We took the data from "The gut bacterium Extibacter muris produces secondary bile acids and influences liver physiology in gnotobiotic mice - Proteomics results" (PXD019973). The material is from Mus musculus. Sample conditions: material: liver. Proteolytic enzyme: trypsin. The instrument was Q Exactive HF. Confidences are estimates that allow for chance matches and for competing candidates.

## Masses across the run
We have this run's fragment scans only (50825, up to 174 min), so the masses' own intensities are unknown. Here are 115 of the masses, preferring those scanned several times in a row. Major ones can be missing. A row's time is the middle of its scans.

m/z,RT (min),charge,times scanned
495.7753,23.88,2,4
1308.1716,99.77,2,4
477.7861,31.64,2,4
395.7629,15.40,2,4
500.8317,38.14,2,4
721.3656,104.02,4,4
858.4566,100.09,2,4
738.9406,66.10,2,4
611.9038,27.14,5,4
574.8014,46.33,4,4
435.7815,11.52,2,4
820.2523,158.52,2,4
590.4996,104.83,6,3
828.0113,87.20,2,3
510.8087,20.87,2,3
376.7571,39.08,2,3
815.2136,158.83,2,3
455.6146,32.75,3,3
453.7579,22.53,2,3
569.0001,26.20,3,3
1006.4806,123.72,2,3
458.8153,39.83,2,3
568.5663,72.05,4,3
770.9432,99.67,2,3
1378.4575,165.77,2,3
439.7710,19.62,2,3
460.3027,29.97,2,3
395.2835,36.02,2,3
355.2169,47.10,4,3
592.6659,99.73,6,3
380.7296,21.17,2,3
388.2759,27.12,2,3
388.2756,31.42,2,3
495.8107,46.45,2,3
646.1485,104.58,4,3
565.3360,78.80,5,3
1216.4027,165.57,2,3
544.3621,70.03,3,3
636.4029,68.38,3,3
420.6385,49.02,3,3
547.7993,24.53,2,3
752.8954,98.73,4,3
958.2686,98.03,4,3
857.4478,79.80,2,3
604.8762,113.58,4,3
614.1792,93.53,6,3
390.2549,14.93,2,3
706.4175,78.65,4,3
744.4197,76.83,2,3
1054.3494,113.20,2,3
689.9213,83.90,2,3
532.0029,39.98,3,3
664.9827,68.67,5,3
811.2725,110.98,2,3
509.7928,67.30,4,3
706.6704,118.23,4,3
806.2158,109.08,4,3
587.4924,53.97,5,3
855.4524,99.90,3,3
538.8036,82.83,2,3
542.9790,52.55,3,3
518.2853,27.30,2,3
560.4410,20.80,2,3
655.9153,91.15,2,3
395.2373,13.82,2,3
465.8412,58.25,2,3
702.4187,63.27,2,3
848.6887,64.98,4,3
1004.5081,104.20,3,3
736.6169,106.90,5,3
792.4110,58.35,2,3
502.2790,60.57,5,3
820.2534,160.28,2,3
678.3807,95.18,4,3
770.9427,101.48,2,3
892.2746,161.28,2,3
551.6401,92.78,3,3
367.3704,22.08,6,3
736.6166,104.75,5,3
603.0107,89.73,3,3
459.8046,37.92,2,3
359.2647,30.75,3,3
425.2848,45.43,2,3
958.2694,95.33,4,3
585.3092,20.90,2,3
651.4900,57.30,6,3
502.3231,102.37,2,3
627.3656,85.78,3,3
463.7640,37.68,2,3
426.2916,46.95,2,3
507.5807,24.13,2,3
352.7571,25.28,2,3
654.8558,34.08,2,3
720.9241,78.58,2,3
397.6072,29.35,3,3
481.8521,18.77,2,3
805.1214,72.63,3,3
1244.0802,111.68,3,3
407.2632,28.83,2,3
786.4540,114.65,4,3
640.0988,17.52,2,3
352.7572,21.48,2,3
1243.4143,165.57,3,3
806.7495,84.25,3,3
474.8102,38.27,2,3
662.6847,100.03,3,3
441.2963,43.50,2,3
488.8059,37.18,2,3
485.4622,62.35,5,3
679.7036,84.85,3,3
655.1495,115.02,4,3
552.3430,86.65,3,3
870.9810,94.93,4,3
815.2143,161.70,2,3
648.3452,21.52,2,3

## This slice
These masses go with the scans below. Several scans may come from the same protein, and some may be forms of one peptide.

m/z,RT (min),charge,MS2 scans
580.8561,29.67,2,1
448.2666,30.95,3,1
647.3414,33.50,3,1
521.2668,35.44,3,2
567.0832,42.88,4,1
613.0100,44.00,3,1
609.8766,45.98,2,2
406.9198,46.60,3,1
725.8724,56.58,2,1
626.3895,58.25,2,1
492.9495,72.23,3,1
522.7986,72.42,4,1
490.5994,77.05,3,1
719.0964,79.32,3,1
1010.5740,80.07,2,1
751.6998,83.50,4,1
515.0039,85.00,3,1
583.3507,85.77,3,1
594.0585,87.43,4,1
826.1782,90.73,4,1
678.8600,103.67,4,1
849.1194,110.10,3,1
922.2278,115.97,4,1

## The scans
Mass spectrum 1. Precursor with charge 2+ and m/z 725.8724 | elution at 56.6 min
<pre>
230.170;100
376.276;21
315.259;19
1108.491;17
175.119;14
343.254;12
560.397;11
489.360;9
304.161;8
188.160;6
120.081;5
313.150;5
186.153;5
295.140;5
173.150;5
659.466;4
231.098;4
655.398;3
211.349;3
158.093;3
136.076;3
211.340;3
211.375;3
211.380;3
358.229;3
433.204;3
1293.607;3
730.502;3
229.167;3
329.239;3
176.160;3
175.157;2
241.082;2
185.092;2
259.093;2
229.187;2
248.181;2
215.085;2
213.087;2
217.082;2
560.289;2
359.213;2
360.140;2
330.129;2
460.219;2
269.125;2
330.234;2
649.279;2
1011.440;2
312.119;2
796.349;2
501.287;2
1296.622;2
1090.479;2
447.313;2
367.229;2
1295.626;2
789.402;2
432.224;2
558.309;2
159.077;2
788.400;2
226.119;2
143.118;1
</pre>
Peak assignments:
mz,ion
175.119,y_1
304.161,y_2
433.204,y_3
649.279,y_5
796.349,y_6
1011.440,y_8
1108.491,y_9
343.254,b_1
655.398,b_4
158.093,y_1-NH3
1090.479,y_9-H2O
315.259,a_1
295.140,int PSQ-H2O
313.150,int PSQ
460.219,int PSQF
120.081,immonium F
230.170,tag ion
Plausible peptides: {"(tmt)-IPSQFSEEER": "99%"}
Source protein: N-fatty-acyl-amino acid synthase/hydrolase PM20D1 (Pm20d1, Q8C165)

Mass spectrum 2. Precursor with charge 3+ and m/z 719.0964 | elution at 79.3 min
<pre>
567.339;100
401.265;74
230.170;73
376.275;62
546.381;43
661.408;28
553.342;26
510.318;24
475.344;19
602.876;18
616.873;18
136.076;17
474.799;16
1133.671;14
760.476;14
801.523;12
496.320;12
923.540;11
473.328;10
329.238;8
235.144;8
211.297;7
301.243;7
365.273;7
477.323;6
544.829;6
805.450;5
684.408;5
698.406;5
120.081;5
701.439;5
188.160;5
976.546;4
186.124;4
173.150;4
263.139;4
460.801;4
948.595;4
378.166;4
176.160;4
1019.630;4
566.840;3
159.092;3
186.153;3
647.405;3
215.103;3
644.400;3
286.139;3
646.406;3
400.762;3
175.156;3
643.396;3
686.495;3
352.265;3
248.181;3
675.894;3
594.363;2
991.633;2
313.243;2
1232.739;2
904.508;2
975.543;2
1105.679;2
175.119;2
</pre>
Peak assignments:
mz,ion
376.275,y_1
475.344,y_2
546.381,y_3
661.408,y_4
760.476,y_5
923.540,y_6
329.238,b_1
686.495,b_2
801.523,b_3
401.265,b_3(2+)
948.595,b_4
474.799,b_4(2+)
1019.630,b_5
510.318,b_5(2+)
1133.671,b_6
567.339,b_6(2+)
1232.739,b_7
616.873,b_7(2+)
698.406,b_8(2+)
805.450,b_10(2+)
643.396,y_4-H2O
301.243,a_1
991.633,a_5
1105.679,a_6
215.103,int VD
235.144,int VY-CO
263.139,int VY
286.139,int VDA
378.166,int YVD
120.081,immonium F
136.076,immonium Y
230.170,tag ion
Plausible peptides: {"(tmt)-VK(tmt)DFANVYVDAVK(tmt)": "99%"}
Source protein: Apolipoprotein A-I (Apoa1, Q00623)

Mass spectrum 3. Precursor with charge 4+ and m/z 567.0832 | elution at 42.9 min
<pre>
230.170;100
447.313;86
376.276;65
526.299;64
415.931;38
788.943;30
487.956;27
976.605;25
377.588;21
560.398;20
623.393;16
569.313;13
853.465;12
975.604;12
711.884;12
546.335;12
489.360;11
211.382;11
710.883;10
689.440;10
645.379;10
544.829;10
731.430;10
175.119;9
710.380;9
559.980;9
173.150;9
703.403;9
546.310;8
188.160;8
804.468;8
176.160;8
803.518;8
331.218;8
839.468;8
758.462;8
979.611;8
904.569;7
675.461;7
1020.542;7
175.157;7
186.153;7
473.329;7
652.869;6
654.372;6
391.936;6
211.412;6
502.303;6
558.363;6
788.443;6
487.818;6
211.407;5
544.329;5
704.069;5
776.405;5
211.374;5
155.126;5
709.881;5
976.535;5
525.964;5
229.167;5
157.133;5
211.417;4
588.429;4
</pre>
Peak assignments:
mz,ion
376.276,y_1
447.313,y_2
560.398,y_3
689.440,y_4
804.468,y_5
1020.542,y_7
377.588,b_4(3+)
623.393,b_5(2+)
415.931,b_5(3+)
731.430,b_7(2+)
487.956,b_7(3+)
788.943,b_8(2+)
526.299,b_8(3+)
853.465,b_9(2+)
569.313,b_9(3+)
230.170,tag ion
Plausible peptides: {"(tmt)-AK(tmt)K(tmt)DDTDDEIAK(tmt)": "99%"}
Source protein: Calnexin (Canx, P35564)

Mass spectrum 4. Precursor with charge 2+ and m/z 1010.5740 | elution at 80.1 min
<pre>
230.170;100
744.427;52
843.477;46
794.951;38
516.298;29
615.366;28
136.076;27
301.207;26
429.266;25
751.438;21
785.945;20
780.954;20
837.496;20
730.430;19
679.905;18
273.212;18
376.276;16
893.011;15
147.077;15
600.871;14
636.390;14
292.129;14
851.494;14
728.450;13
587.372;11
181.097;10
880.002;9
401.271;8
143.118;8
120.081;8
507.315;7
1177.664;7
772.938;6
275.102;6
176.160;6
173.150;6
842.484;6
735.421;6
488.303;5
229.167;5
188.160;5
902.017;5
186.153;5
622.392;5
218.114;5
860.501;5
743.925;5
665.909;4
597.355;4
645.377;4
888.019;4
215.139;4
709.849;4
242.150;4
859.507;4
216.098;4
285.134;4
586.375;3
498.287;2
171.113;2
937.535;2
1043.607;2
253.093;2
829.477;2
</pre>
Peak assignments:
mz,ion
147.077,y_1
218.114,y_2
1177.664,y_9
301.207,b_1
429.266,b_2
516.298,b_3
615.366,b_4
728.450,b_5
843.477,b_6
600.871,b_7(2+)
636.390,b_8(2+)
679.905,b_9(2+)
744.427,b_10(2+)
794.951,b_11(2+)
851.494,b_12(2+)
902.017,b_13(2+)
937.535,b_14(2+)
743.925,y_12-H2O(2+)
498.287,b_3-H2O
597.355,b_4-H2O
735.421,b_10-H2O(2+)
785.945,b_11-H2O(2+)
842.484,b_12-H2O(2+)
893.011,b_13-H2O(2+)
273.212,a_1
401.271,a_2
488.303,a_3
587.372,a_4
215.139,int TL
216.098,int QS
586.375,int IDK(tmt)
645.377,int K(tmt)ASE
230.170,tag ion
Plausible peptides: {"(tmt)-AQSVIDK(tmt)ASETLTAQ": "99%"}
Source protein: a variant or close relative of Apolipoprotein A-I (Apoa1, Q00623)

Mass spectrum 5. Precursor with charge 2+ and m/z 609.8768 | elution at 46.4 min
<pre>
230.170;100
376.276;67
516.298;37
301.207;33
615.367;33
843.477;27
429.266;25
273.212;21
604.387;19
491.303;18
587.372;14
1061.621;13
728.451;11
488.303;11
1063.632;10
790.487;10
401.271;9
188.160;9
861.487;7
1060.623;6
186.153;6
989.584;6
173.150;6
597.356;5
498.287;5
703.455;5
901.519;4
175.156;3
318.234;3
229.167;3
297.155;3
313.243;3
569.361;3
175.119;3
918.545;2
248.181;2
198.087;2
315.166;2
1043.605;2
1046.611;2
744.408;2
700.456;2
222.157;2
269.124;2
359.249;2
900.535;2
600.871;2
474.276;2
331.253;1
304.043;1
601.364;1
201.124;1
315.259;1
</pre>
Relative to scan 4, this peptide measures about 801.39 Da lighter. Shared peaks include scan 4's b_1, b_2, b_3, b_4, b_5 and b_6. Shifted by that mass: scan 4's y_9 to 376.276 (y_1 here).
Peak assignments:
mz,ion
376.276,y_1
491.303,y_2
604.387,y_3
703.455,y_4
790.487,y_5
918.545,y_6
301.207,b_1
429.266,b_2
516.298,b_3
615.367,b_4
728.451,b_5
843.477,b_6
359.249,y_1-NH3
474.276,y_2-NH3
900.535,y_6-H2O
901.519,y_6-NH3
498.287,b_3-H2O
597.356,b_4-H2O
273.212,a_1
401.271,a_2
488.303,a_3
587.372,a_4
700.456,a_5
600.871,prec-H2O(2+)
601.364,prec-NH3(2+)
297.155,int QSV-H2O
315.166,int QSV
230.170,tag ion
Plausible peptides: {"(tmt)-AQSVIDK(tmt)": "99%"}
Source protein: a variant or close relative of Apolipoprotein A-I (Apoa1, Q00623)

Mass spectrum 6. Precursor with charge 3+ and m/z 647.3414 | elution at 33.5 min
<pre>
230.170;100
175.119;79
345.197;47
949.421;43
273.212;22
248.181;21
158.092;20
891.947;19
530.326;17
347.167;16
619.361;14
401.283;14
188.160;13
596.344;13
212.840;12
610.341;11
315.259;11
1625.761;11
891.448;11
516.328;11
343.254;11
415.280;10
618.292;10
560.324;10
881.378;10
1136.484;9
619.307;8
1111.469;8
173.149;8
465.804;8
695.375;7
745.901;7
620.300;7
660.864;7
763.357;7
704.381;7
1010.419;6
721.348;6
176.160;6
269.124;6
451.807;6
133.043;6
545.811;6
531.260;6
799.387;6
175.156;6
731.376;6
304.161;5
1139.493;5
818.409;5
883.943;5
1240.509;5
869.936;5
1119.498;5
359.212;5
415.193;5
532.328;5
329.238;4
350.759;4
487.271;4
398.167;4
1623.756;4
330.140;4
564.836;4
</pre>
Peak assignments:
mz,ion
175.119,y_1
304.161,y_2
620.300,y_5
721.348,y_6
881.378,y_7
1010.419,y_8
1111.469,y_9
1240.509,y_10
799.387,y_11(2+)
343.254,b_1
350.759,b_2(2+)
415.280,b_3(2+)
465.804,b_4(2+)
530.326,b_5(2+)
610.341,b_6(2+)
660.864,b_7(2+)
704.381,b_8(2+)
158.092,y_1-NH3
415.193,y_3-NH3
695.375,b_8-H2O(2+)
745.901,b_9-H2O(2+)
315.259,a_1
133.043,immonium C(cam)
230.170,tag ion
Plausible peptides: {"(tmt)-IK(tmt)ETEC(cam)TSTQER": "99%"}
Source protein: Neutrophilic granule protein (Ngp, O08692)

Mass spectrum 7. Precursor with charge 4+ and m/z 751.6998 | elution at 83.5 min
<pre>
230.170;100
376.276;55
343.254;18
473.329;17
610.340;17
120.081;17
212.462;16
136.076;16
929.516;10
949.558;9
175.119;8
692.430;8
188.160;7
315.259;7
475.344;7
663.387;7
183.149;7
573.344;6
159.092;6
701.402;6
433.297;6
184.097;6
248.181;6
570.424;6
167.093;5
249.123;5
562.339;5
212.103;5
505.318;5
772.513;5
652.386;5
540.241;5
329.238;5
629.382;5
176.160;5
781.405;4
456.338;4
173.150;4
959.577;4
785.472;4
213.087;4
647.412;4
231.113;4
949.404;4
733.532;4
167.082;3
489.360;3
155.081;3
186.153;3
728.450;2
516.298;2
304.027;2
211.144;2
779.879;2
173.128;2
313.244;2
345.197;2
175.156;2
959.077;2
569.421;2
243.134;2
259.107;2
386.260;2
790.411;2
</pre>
Peak assignments:
mz,ion
376.276,y_1
733.532,y_2
343.254,b_1
573.344,b_3
701.402,b_4
929.516,b_6
315.259,a_1
230.170,tag ion
Plausible peptides: {"(tmt)-LTEQLDLK(tmt)EEQIEELK(tmt)K(tmt) picked at isotope +1": "80%"}
Source protein: Thyroid hormone receptor interactor 11 (Trip11, B2RY51), if the peptide is right

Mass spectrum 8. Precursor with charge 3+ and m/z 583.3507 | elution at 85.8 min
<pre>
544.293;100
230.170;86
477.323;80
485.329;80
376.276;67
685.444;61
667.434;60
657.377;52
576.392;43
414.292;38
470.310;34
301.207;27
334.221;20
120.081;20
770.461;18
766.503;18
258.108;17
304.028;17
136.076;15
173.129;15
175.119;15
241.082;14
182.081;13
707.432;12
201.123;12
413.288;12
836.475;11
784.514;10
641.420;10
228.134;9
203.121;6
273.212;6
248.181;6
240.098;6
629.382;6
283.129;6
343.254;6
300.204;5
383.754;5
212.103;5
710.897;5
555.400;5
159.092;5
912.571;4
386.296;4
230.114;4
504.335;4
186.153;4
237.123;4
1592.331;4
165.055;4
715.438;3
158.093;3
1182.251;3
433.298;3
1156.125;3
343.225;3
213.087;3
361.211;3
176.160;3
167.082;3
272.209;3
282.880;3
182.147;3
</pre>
Peak assignments:
mz,ion
376.276,y_1
477.323,y_2
576.392,y_3
707.432,y_4
836.475,y_5
301.207,b_1
414.292,b_2
485.329,b_3
685.444,b_5
784.514,b_6
912.571,b_7
667.434,b_5-H2O
766.503,b_6-H2O
273.212,a_1
386.296,a_2
173.129,int VT-CO
201.123,int VT
228.134,int VQ
230.114,int QE-CO
240.098,int QE-H2O
258.108,int QE
230.170,tag ion
Plausible peptides: {"(tmt)-AIAVTVQEMVTK(tmt)": "99%"}
Source protein: Talin-1 (Tln1, P26039)

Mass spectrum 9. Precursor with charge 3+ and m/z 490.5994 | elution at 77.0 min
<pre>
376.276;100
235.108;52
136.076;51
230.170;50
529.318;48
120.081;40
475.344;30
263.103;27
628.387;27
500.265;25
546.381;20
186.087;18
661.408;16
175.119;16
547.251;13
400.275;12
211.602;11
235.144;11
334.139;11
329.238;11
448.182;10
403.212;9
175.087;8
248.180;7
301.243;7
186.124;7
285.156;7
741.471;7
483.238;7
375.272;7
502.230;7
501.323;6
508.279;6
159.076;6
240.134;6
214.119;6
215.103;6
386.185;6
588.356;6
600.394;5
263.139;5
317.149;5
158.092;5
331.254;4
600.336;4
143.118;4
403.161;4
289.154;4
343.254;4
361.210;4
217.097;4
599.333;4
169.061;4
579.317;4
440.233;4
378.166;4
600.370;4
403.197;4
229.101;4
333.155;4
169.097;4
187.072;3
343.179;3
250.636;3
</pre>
Relative to scan 2, this peptide measures about 685.49 Da lighter. The peaks in common include scan 2's y_1, y_2, y_3 and y_4. Moved by the same mass: that scan's b_4 to 263.103 (b_2 here), b_5 to 334.139 (b_3 here), b_6 to 448.182 (b_4 here), b_7 to 547.251 (b_5 here).
Peak assignments:
mz,ion
376.276,y_1
475.344,y_2
546.381,y_3
661.408,y_4
263.103,b_2
334.139,b_3
448.182,b_4
547.251,b_5
235.108,a_2
158.092,int AN-CO
159.076,int DA-CO
186.087,int AN
186.124,int NV-CO
187.072,int DA
214.119,int NV
215.103,int VD
235.144,int VY-CO
263.139,int VY
285.156,int ANV
333.155,int FAN
378.166,int YVD
120.081,immonium F
136.076,immonium Y
230.170,tag ion
Plausible peptides: {"DFANVYVDAVK(tmt)": "99%"}
Source protein: Apolipoprotein A-I (Apoa1, Q00623)

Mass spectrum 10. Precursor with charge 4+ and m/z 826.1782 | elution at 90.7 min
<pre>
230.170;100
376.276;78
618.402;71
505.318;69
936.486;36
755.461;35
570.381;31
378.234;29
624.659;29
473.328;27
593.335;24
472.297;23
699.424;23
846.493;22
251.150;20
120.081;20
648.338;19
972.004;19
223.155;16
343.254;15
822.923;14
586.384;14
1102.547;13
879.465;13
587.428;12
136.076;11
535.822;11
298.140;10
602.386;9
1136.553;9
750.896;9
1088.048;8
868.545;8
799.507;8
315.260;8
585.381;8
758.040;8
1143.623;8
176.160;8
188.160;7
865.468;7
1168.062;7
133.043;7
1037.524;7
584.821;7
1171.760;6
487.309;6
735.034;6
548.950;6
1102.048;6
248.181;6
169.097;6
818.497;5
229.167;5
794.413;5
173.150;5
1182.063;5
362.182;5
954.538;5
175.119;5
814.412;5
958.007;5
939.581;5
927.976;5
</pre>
Peak assignments:
mz,ion
376.276,y_1
505.318,y_2
618.402,y_3
755.461,y_4
378.234,y_4(2+)
868.545,y_5
939.581,y_6
587.428,b_1
799.507,b_3
535.822,b_5(2+)
593.335,b_6(2+)
750.896,b_8(2+)
794.413,b_9(2+)
822.923,b_10(2+)
548.950,b_10(3+)
879.465,b_11(2+)
936.486,b_12(2+)
624.659,b_12(3+)
972.004,b_13(2+)
648.338,b_13(3+)
1037.524,b_14(2+)
1102.048,b_15(2+)
735.034,b_15(3+)
1182.063,b_16(2+)
487.309,y_2-H2O
584.821,b_6-NH3(2+)
814.412,b_10-NH3(2+)
927.976,b_12-NH3(2+)
223.155,int LH-CO
251.150,int LH
133.043,immonium C(cam)
230.170,tag ion
1102.547,b_15(2+)+i
Plausible peptides: {"(tmt)-K(tmt)PDRDDWESGLNAMEC(cam)ALHLEK(tmt)": "99%"}
Source protein: Ferritin heavy chain (Fth1, P09528)
Apparently also in the isolation window: (tmt)-IEINFPAEYPFK(tmt)PPK(tmt) (3+), giving b_2 472.297, y_2 473.328, y_3 570.381, b_3 585.381, b_4 699.424, b_5 846.493, b_8 1143.623, y_6 1171.760

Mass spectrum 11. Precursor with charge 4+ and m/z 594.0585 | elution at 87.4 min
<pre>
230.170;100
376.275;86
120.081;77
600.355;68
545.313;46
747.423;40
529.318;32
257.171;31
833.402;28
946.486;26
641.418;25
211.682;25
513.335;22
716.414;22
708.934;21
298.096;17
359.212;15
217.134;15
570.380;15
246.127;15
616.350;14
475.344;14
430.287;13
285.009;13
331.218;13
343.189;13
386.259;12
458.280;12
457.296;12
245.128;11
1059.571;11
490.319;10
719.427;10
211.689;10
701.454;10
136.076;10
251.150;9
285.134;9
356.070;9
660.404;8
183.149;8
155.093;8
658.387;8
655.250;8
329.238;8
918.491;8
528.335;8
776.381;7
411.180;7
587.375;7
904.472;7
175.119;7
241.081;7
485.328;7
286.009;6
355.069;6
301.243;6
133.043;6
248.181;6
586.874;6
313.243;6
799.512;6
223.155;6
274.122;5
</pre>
Peak assignments:
mz,ion
376.275,y_1
513.335,y_2
257.171,y_2(2+)
660.404,y_3
904.472,y_5
331.218,b_1
430.287,b_2
545.313,b_3
616.350,b_4
776.381,b_5
833.402,b_6
946.486,b_7
1059.571,b_8
918.491,a_7
411.180,int IHC(cam)
120.081,immonium F
133.043,immonium C(cam)
230.170,tag ion
Plausible peptides: {"(tmt)-TVDAC(cam)GLIHC(cam)IEDFHK(tmt)": "99%"}
Source protein: Lipoma-preferred partner homolog (Lpp, Q8BFW7)

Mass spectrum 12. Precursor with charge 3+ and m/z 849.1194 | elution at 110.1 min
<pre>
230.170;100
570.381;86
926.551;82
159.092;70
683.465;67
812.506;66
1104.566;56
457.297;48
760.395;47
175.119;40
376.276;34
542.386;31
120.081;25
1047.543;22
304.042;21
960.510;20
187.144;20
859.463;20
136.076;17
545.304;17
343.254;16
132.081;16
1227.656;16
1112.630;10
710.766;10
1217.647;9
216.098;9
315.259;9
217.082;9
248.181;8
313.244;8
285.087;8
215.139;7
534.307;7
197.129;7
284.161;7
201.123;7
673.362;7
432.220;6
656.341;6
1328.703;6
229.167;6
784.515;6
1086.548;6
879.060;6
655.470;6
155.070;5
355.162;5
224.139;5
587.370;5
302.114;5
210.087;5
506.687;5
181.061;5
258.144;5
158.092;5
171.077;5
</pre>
Peak assignments:
mz,ion
175.119,y_1
432.220,y_3
545.304,y_4
673.362,y_5
760.395,y_6
859.463,y_7
960.510,y_8
1047.543,y_9
1104.566,y_10
1217.647,y_11
343.254,b_1
457.297,b_2
570.381,b_3
683.465,b_4
812.506,b_5
926.551,b_6
1112.630,b_7
1227.656,b_8
1328.703,b_9
158.092,y_1-NH3
656.341,y_5-NH3
1086.548,y_10-H2O
315.259,a_1
542.386,a_3
655.470,a_4
784.515,a_5
187.144,int TL-CO
197.129,int TL-H2O
201.123,int TV
215.139,int TL
216.098,int SQ
217.082,int DT
258.144,int LGS
302.114,int WD
159.092,immonium W
230.170,tag ion
Plausible peptides: {"(tmt)-LNLLENWDTLGSTVSQLQER": "99%"}
Source protein: Apolipoprotein A-I (Apoa1, Q00623)

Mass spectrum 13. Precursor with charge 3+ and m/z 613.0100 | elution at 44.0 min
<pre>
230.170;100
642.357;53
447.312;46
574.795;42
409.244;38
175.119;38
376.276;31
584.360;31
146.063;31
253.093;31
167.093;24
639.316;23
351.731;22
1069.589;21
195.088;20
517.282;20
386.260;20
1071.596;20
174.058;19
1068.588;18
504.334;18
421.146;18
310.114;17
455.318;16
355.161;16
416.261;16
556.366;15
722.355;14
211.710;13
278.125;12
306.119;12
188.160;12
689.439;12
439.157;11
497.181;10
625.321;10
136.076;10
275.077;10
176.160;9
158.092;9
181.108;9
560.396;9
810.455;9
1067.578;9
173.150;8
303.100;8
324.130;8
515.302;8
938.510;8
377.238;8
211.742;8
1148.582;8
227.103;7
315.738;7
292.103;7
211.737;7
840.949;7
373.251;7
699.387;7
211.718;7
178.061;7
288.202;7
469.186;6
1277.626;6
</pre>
Compared with scan 3, this peptide measures about 428.30 Da lighter. Shared peaks include that scan's y_1, y_2, y_3 and y_4. Shifted by that mass, divided by the ion's charge: scan 3's b_5(2+) to 409.244 (b_3(2+) here), b_7(2+) to 517.282 (b_5(2+) here), b_8(2+) to 574.795 (b_6(2+) here), b_9(2+) to 639.316 (b_7(2+) here).
Peak assignments:
mz,ion
376.276,y_1
447.312,y_2
560.396,y_3
689.439,y_4
351.731,b_2(2+)
409.244,b_3(2+)
517.282,b_5(2+)
1148.582,b_6
574.795,b_6(2+)
1277.626,b_7
639.316,b_7(2+)
230.170,tag ion
Plausible peptides: {"(tmt)-K(tmt)DDTDDEIAK(tmt)": "99%"}
Source protein: Calnexin (Canx, P35564)

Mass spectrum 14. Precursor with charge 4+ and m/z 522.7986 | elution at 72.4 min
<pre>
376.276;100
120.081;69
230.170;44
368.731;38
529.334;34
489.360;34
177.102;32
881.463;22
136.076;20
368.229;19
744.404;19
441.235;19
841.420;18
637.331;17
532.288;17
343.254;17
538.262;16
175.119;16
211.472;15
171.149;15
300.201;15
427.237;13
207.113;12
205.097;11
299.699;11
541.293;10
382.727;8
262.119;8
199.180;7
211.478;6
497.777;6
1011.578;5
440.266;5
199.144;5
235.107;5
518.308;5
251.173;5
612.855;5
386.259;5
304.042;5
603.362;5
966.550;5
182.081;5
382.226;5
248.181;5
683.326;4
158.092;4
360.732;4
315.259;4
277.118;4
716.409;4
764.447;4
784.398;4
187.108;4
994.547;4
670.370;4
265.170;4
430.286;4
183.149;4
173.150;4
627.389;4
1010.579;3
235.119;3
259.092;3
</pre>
Peak assignments:
mz,ion
376.276,y_1
489.360,y_2
199.144,b_2
518.308,b_4
744.404,b_6
881.463,b_7
441.235,b_7(2+)
994.547,b_8
497.777,b_8(2+)
541.293,b_9(2+)
532.288,b_9-H2O(2+)
171.149,a_2
716.409,a_6
966.550,a_8
207.113,int SF-CO
235.107,int SF
259.092,int EE
277.118,int FE
120.081,immonium F
136.076,immonium Y
230.170,tag ion
Plausible peptides: {"VVYRPEHISFEELLK(tmt)": "99%"}
Source protein: Mitochondrial peptide methionine sulfoxide reductase (Msra, Q9D6Y7)

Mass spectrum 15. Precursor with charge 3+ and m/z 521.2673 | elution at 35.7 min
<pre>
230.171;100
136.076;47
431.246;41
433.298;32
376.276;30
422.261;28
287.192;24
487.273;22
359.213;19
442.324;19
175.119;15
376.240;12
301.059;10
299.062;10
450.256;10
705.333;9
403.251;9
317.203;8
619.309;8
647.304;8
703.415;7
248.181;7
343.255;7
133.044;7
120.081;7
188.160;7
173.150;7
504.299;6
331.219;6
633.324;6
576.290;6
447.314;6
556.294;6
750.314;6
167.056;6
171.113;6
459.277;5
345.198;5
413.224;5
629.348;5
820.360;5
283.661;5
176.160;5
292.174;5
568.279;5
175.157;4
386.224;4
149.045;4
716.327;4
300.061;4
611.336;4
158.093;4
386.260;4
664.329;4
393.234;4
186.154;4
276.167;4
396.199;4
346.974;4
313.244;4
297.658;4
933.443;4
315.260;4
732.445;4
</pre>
Peak assignments:
mz,ion
175.119,y_1
276.167,y_2
413.224,y_3
576.290,y_4
705.333,y_5
820.360,y_6
933.443,y_7
317.203,b_1
431.246,b_2
629.348,b_4
158.093,y_1-NH3
396.199,y_3-NH3
611.336,b_4-H2O
403.251,a_2
136.076,immonium Y
230.171,tag ion
Plausible peptides: {"(tmt)-SNPTLN(deam)EYHTR": "99%"}
Source protein: Apolipoprotein A-I (Apoa1, Q00623)

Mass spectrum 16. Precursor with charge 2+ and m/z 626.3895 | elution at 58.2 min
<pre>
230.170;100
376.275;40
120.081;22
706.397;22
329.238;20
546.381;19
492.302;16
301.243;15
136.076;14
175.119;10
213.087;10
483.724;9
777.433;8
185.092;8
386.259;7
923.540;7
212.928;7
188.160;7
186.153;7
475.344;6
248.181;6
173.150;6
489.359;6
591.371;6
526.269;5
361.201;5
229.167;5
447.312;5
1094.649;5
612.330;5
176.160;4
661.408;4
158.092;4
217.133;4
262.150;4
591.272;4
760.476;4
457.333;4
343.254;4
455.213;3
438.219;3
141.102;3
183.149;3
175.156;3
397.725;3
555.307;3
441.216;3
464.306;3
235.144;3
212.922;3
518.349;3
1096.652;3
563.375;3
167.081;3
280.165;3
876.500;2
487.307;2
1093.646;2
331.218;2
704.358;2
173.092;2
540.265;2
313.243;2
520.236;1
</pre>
Against scan 9, the neutral mass is about 218.01 Da lighter. The peaks in common include that scan's y_1, y_2, y_3 and y_4. Moved by the same mass: that scan's b_5 to 329.238 (b_1 here).
Peak assignments:
mz,ion
376.275,y_1
475.344,y_2
546.381,y_3
661.408,y_4
760.476,y_5
923.540,y_6
329.238,b_1
492.302,b_2
591.371,b_3
706.397,b_4
777.433,b_5
876.500,b_6
457.333,y_2-H2O
301.243,a_1
464.306,a_2
563.375,a_3
136.076,immonium Y
230.170,tag ion
Plausible peptides: {"(tmt)-VYVDAVK(tmt)": "99%"}
Source protein: Apolipoprotein A-I (Apoa1, Q00623)

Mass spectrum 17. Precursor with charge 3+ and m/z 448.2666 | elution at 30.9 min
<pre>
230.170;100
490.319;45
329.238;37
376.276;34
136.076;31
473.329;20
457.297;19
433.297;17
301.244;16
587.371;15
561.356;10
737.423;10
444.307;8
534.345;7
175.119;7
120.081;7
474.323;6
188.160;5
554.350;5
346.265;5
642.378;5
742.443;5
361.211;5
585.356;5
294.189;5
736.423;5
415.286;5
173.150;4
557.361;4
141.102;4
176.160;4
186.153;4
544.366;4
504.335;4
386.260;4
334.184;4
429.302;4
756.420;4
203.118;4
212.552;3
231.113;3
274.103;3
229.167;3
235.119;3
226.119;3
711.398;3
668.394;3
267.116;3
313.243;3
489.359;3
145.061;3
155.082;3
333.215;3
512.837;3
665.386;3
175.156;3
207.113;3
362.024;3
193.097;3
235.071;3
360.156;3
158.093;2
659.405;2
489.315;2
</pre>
Peak assignments:
mz,ion
376.276,y_1
433.297,y_2
490.319,y_3
587.371,y_4
294.189,y_4(2+)
329.238,b_1
457.297,b_2
585.356,b_3
642.378,b_4
756.420,b_5
415.286,y_2-H2O
301.244,a_1
429.302,a_2
557.361,a_3
230.170,tag ion
Plausible peptides: {"(tmt)-VQQGNPGGK(tmt)": "99%"}
Source protein: Lipoma-preferred partner homolog (Lpp, Q8BFW7)

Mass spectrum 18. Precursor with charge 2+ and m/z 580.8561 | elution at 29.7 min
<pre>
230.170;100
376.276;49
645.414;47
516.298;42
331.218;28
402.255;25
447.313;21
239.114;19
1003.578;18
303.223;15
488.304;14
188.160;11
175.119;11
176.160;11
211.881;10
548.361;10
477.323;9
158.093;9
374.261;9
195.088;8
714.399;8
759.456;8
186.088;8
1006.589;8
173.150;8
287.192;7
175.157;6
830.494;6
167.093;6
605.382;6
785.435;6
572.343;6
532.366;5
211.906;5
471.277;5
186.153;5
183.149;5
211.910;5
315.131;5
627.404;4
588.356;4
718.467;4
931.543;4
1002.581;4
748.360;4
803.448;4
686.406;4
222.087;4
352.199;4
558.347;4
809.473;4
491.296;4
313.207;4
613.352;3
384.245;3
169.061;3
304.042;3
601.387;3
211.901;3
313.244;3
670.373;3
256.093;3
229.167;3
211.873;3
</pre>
Peak assignments:
mz,ion
376.276,y_1
447.313,y_2
548.361,y_3
645.414,y_4
759.456,y_5
830.494,y_6
331.218,b_1
402.255,b_2
516.298,b_3
613.352,b_4
714.399,b_5
785.435,b_6
627.404,y_4-H2O
384.245,b_2-H2O
303.223,a_1
374.261,a_2
488.304,a_3
686.406,a_5
572.343,prec-NH3(2+)
158.093,int AN-CO
186.088,int AN
230.170,tag ion
Plausible peptides: {"(tmt)-TANPTAK(tmt)": "99%"}
Source protein: Talin-1 (Tln1, P26039)

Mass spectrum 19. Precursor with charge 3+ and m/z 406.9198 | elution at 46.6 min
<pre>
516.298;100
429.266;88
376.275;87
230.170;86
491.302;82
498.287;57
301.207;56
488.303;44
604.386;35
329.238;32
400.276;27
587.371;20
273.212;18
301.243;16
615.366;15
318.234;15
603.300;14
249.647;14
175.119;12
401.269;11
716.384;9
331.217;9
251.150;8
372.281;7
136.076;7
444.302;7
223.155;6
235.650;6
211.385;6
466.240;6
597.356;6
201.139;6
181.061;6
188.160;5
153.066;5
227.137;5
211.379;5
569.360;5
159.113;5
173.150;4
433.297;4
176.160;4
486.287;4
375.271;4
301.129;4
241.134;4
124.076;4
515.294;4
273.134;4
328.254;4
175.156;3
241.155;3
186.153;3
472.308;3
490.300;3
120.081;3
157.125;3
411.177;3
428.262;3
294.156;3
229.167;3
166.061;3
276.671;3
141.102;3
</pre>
Same neutral mass as scan 5, at another charge and at about the same time. Shared peaks include that scan's b_1, b_2, b_3, b_4, y_1, y_2 and y_3.
Peak assignments:
mz,ion
376.275,y_1
491.302,y_2
604.386,y_3
301.207,b_1
429.266,b_2
516.298,b_3
615.366,b_4
498.287,b_3-H2O
597.356,b_4-H2O
273.212,a_1
401.269,a_2
488.303,a_3
587.371,a_4
230.170,tag ion
Plausible peptides: {"(tmt)-AQSVIDK(tmt)": "99%"}
Source protein: a variant or close relative of Apolipoprotein A-I (Apoa1, Q00623)

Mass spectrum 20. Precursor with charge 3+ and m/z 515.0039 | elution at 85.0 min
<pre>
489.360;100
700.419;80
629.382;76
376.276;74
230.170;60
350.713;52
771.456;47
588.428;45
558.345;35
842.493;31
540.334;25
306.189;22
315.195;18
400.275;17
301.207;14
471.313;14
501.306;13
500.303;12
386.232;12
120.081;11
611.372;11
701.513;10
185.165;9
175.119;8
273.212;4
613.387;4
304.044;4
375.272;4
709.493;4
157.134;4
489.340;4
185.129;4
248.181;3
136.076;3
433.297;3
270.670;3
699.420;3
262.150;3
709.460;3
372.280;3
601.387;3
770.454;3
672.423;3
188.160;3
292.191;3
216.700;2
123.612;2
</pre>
Peak assignments:
mz,ion
376.276,y_1
489.360,y_2
588.428,y_3
701.513,y_4
301.207,b_1
400.275,b_2
471.313,b_3
558.345,b_4
629.382,b_5
700.419,b_6
771.456,b_7
842.493,b_8
613.387,y_11-NH3(2+)
540.334,b_4-H2O
611.372,b_5-H2O
273.212,a_1
372.280,a_2
601.387,a_5
672.423,a_6
157.134,int AL-CO
185.129,int AL
230.170,tag ion
Plausible peptides: {"(tmt)-AVASAAAALVLK(tmt)": "99%"}
Source protein: Talin-1 (Tln1, P26039)

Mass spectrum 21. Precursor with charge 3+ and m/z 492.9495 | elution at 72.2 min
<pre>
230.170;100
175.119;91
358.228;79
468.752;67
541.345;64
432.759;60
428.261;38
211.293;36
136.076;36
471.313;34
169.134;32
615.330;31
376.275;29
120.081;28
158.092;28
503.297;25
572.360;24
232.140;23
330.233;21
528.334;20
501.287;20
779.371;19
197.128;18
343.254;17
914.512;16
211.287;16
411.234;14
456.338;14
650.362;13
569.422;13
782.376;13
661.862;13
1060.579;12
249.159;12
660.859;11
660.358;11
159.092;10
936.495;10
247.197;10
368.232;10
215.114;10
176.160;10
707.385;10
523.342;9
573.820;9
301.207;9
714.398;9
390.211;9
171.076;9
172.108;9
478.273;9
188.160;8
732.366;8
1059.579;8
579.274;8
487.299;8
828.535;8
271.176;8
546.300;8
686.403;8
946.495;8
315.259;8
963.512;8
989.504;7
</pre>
Peak assignments:
mz,ion
175.119,y_1
487.299,y_4
650.362,y_5
546.300,y_9(2+)
501.287,b_3
615.330,b_4
714.398,b_5
158.092,y_1-NH3
686.403,a_5
136.076,immonium Y
230.170,tag ion
Plausible peptides: {"(tmt)-VGDNVLYLAQR": "99%"}
Source protein: Ferredoxin-2, mitochondrial (Fdx2, Q9CPW2)

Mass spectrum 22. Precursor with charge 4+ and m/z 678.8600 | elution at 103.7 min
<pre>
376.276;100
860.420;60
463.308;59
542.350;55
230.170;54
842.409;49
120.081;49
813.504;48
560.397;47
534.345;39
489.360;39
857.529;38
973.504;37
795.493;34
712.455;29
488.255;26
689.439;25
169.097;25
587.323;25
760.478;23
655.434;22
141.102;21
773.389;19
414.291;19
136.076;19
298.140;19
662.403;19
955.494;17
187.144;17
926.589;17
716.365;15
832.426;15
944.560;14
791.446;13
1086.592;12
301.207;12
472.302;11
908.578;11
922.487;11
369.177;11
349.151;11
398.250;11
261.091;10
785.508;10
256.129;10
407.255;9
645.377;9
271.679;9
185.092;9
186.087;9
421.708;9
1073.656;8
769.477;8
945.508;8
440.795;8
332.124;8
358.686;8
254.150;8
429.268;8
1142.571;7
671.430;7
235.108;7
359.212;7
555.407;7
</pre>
Peak assignments:
mz,ion
376.276,y_1
463.308,y_2
534.345,y_3
662.403,y_4
791.446,y_5
922.487,y_6
1142.571,y_8
359.212,b_1
488.255,b_2
587.323,b_3
716.365,b_4
773.389,b_5
860.420,b_6
973.504,b_7
1086.592,b_8
645.377,y_4-NH3
842.409,b_6-H2O
955.494,b_7-H2O
832.426,a_6
945.508,a_7
349.151,int QGY
136.076,immonium Y
230.170,tag ion
Plausible peptides: {"(tmt)-EEVEGSLLLGSVQGYMEQASK(tmt)": "99%"}
Source protein: Apolipoprotein C-III (Apoc3, P33622)

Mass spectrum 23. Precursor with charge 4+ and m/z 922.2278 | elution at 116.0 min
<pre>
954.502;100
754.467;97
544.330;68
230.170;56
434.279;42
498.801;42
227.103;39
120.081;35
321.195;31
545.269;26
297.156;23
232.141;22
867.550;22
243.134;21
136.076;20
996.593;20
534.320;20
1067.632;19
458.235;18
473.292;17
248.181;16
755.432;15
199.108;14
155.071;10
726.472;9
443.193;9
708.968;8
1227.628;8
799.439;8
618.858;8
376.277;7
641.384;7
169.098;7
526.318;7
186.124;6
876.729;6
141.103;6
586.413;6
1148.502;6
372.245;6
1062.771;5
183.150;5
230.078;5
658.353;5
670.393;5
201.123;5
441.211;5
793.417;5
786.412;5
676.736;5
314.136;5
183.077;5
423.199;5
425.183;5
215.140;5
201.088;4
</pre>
Peak assignments:
mz,ion
232.141,y_2
458.235,y_4
545.269,y_5
658.353,y_6
786.412,y_7
954.502,y_9
1227.628,y_12
372.245,b_2
473.292,b_3
544.330,b_4
641.384,b_5
754.467,b_6
867.550,b_7
996.593,b_8
1067.632,b_9
441.211,y_4-NH3
526.318,b_4-H2O
726.472,a_6
141.103,int AP-CO
169.098,int AP
183.077,int EA-H2O
199.108,int PE-CO
201.088,int EA
201.123,int LS
215.140,int LE-CO
227.103,int PE
230.078,int DN
243.134,int LE
297.156,int PAQ
314.136,int SPE
120.081,immonium F
230.170,tag ion
Plausible peptides: {"(tmt)-AATAPLLEAVDNLSAFASNPEFSSVPAQISPEGR": "90%"}
Source protein: Talin-1 (Tln1, P26039)

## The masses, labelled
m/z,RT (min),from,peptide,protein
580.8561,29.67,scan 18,(tmt)-TANPTAK(tmt),Tln1
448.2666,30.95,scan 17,(tmt)-VQQGNPGGK(tmt),Lpp
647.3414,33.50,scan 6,(tmt)-IK(tmt)ETEC(cam)TSTQER,Ngp
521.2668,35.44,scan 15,(tmt)-SNPTLN(deam)EYHTR,Apoa1
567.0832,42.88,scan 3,(tmt)-AK(tmt)K(tmt)DDTDDEIAK(tmt),Canx
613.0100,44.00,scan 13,(tmt)-K(tmt)DDTDDEIAK(tmt),Canx
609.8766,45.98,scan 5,(tmt)-AQSVIDK(tmt),a variant or close relative of Apoa1
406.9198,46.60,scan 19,(tmt)-AQSVIDK(tmt),a variant or close relative of Apoa1
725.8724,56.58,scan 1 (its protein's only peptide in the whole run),(tmt)-IPSQFSEEER,Pm20d1 (rests on one peptide)
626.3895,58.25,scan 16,(tmt)-VYVDAVK(tmt),Apoa1
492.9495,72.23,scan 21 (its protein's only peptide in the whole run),(tmt)-VGDNVLYLAQR,Fdx2 (rests on one peptide)
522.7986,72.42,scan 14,VVYRPEHISFEELLK(tmt),Msra
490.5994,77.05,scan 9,DFANVYVDAVK(tmt),Apoa1
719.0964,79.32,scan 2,(tmt)-VK(tmt)DFANVYVDAVK(tmt),Apoa1
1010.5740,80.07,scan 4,(tmt)-AQSVIDK(tmt)ASETLTAQ,a variant or close relative of Apoa1
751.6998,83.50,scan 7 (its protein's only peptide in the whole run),(tmt)-LTEQLDLK(tmt)EEQIEELK(tmt)K(tmt) picked at isotope +1 (uncertain),"Trip11, if the peptide is right (rests on one peptide)"
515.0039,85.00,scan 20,(tmt)-AVASAAAALVLK(tmt),Tln1
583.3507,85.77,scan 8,(tmt)-AIAVTVQEMVTK(tmt),Tln1
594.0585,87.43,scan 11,(tmt)-TVDAC(cam)GLIHC(cam)IEDFHK(tmt),Lpp
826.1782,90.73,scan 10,(tmt)-K(tmt)PDRDDWESGLNAMEC(cam)ALHLEK(tmt),Fth1
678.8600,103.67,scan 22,(tmt)-EEVEGSLLLGSVQGYMEQASK(tmt),Apoc3
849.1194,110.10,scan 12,(tmt)-LNLLENWDTLGSTVSQLQER,Apoa1
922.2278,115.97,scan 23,(tmt)-AATAPLLEAVDNLSAFASNPEFSSVPAQISPEGR,Tln1

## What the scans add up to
- Scans 2, 4, 5, 9, 12, 15, 16 and 19: 7 peptides of Apolipoprotein A-I (Apoa1, Q00623) or of its close relatives.
- Scans 3 and 13: 2 peptides of Calnexin (Canx, P35564). These scans cover residues 89-100 of its 591 residues.
- Scans 8, 18, 20 and 23: 4 peptides of Talin-1 (Tln1, P26039). These scans cover residues 674-685, 1516-1522, 1560-1593 and 1863-1874 of its 2541 residues.
- Scans 11 and 17: 2 peptides of Lipoma-preferred partner homolog (Lpp, Q8BFW7). These scans cover residues 101-109 and 516-531 of its 613 residues.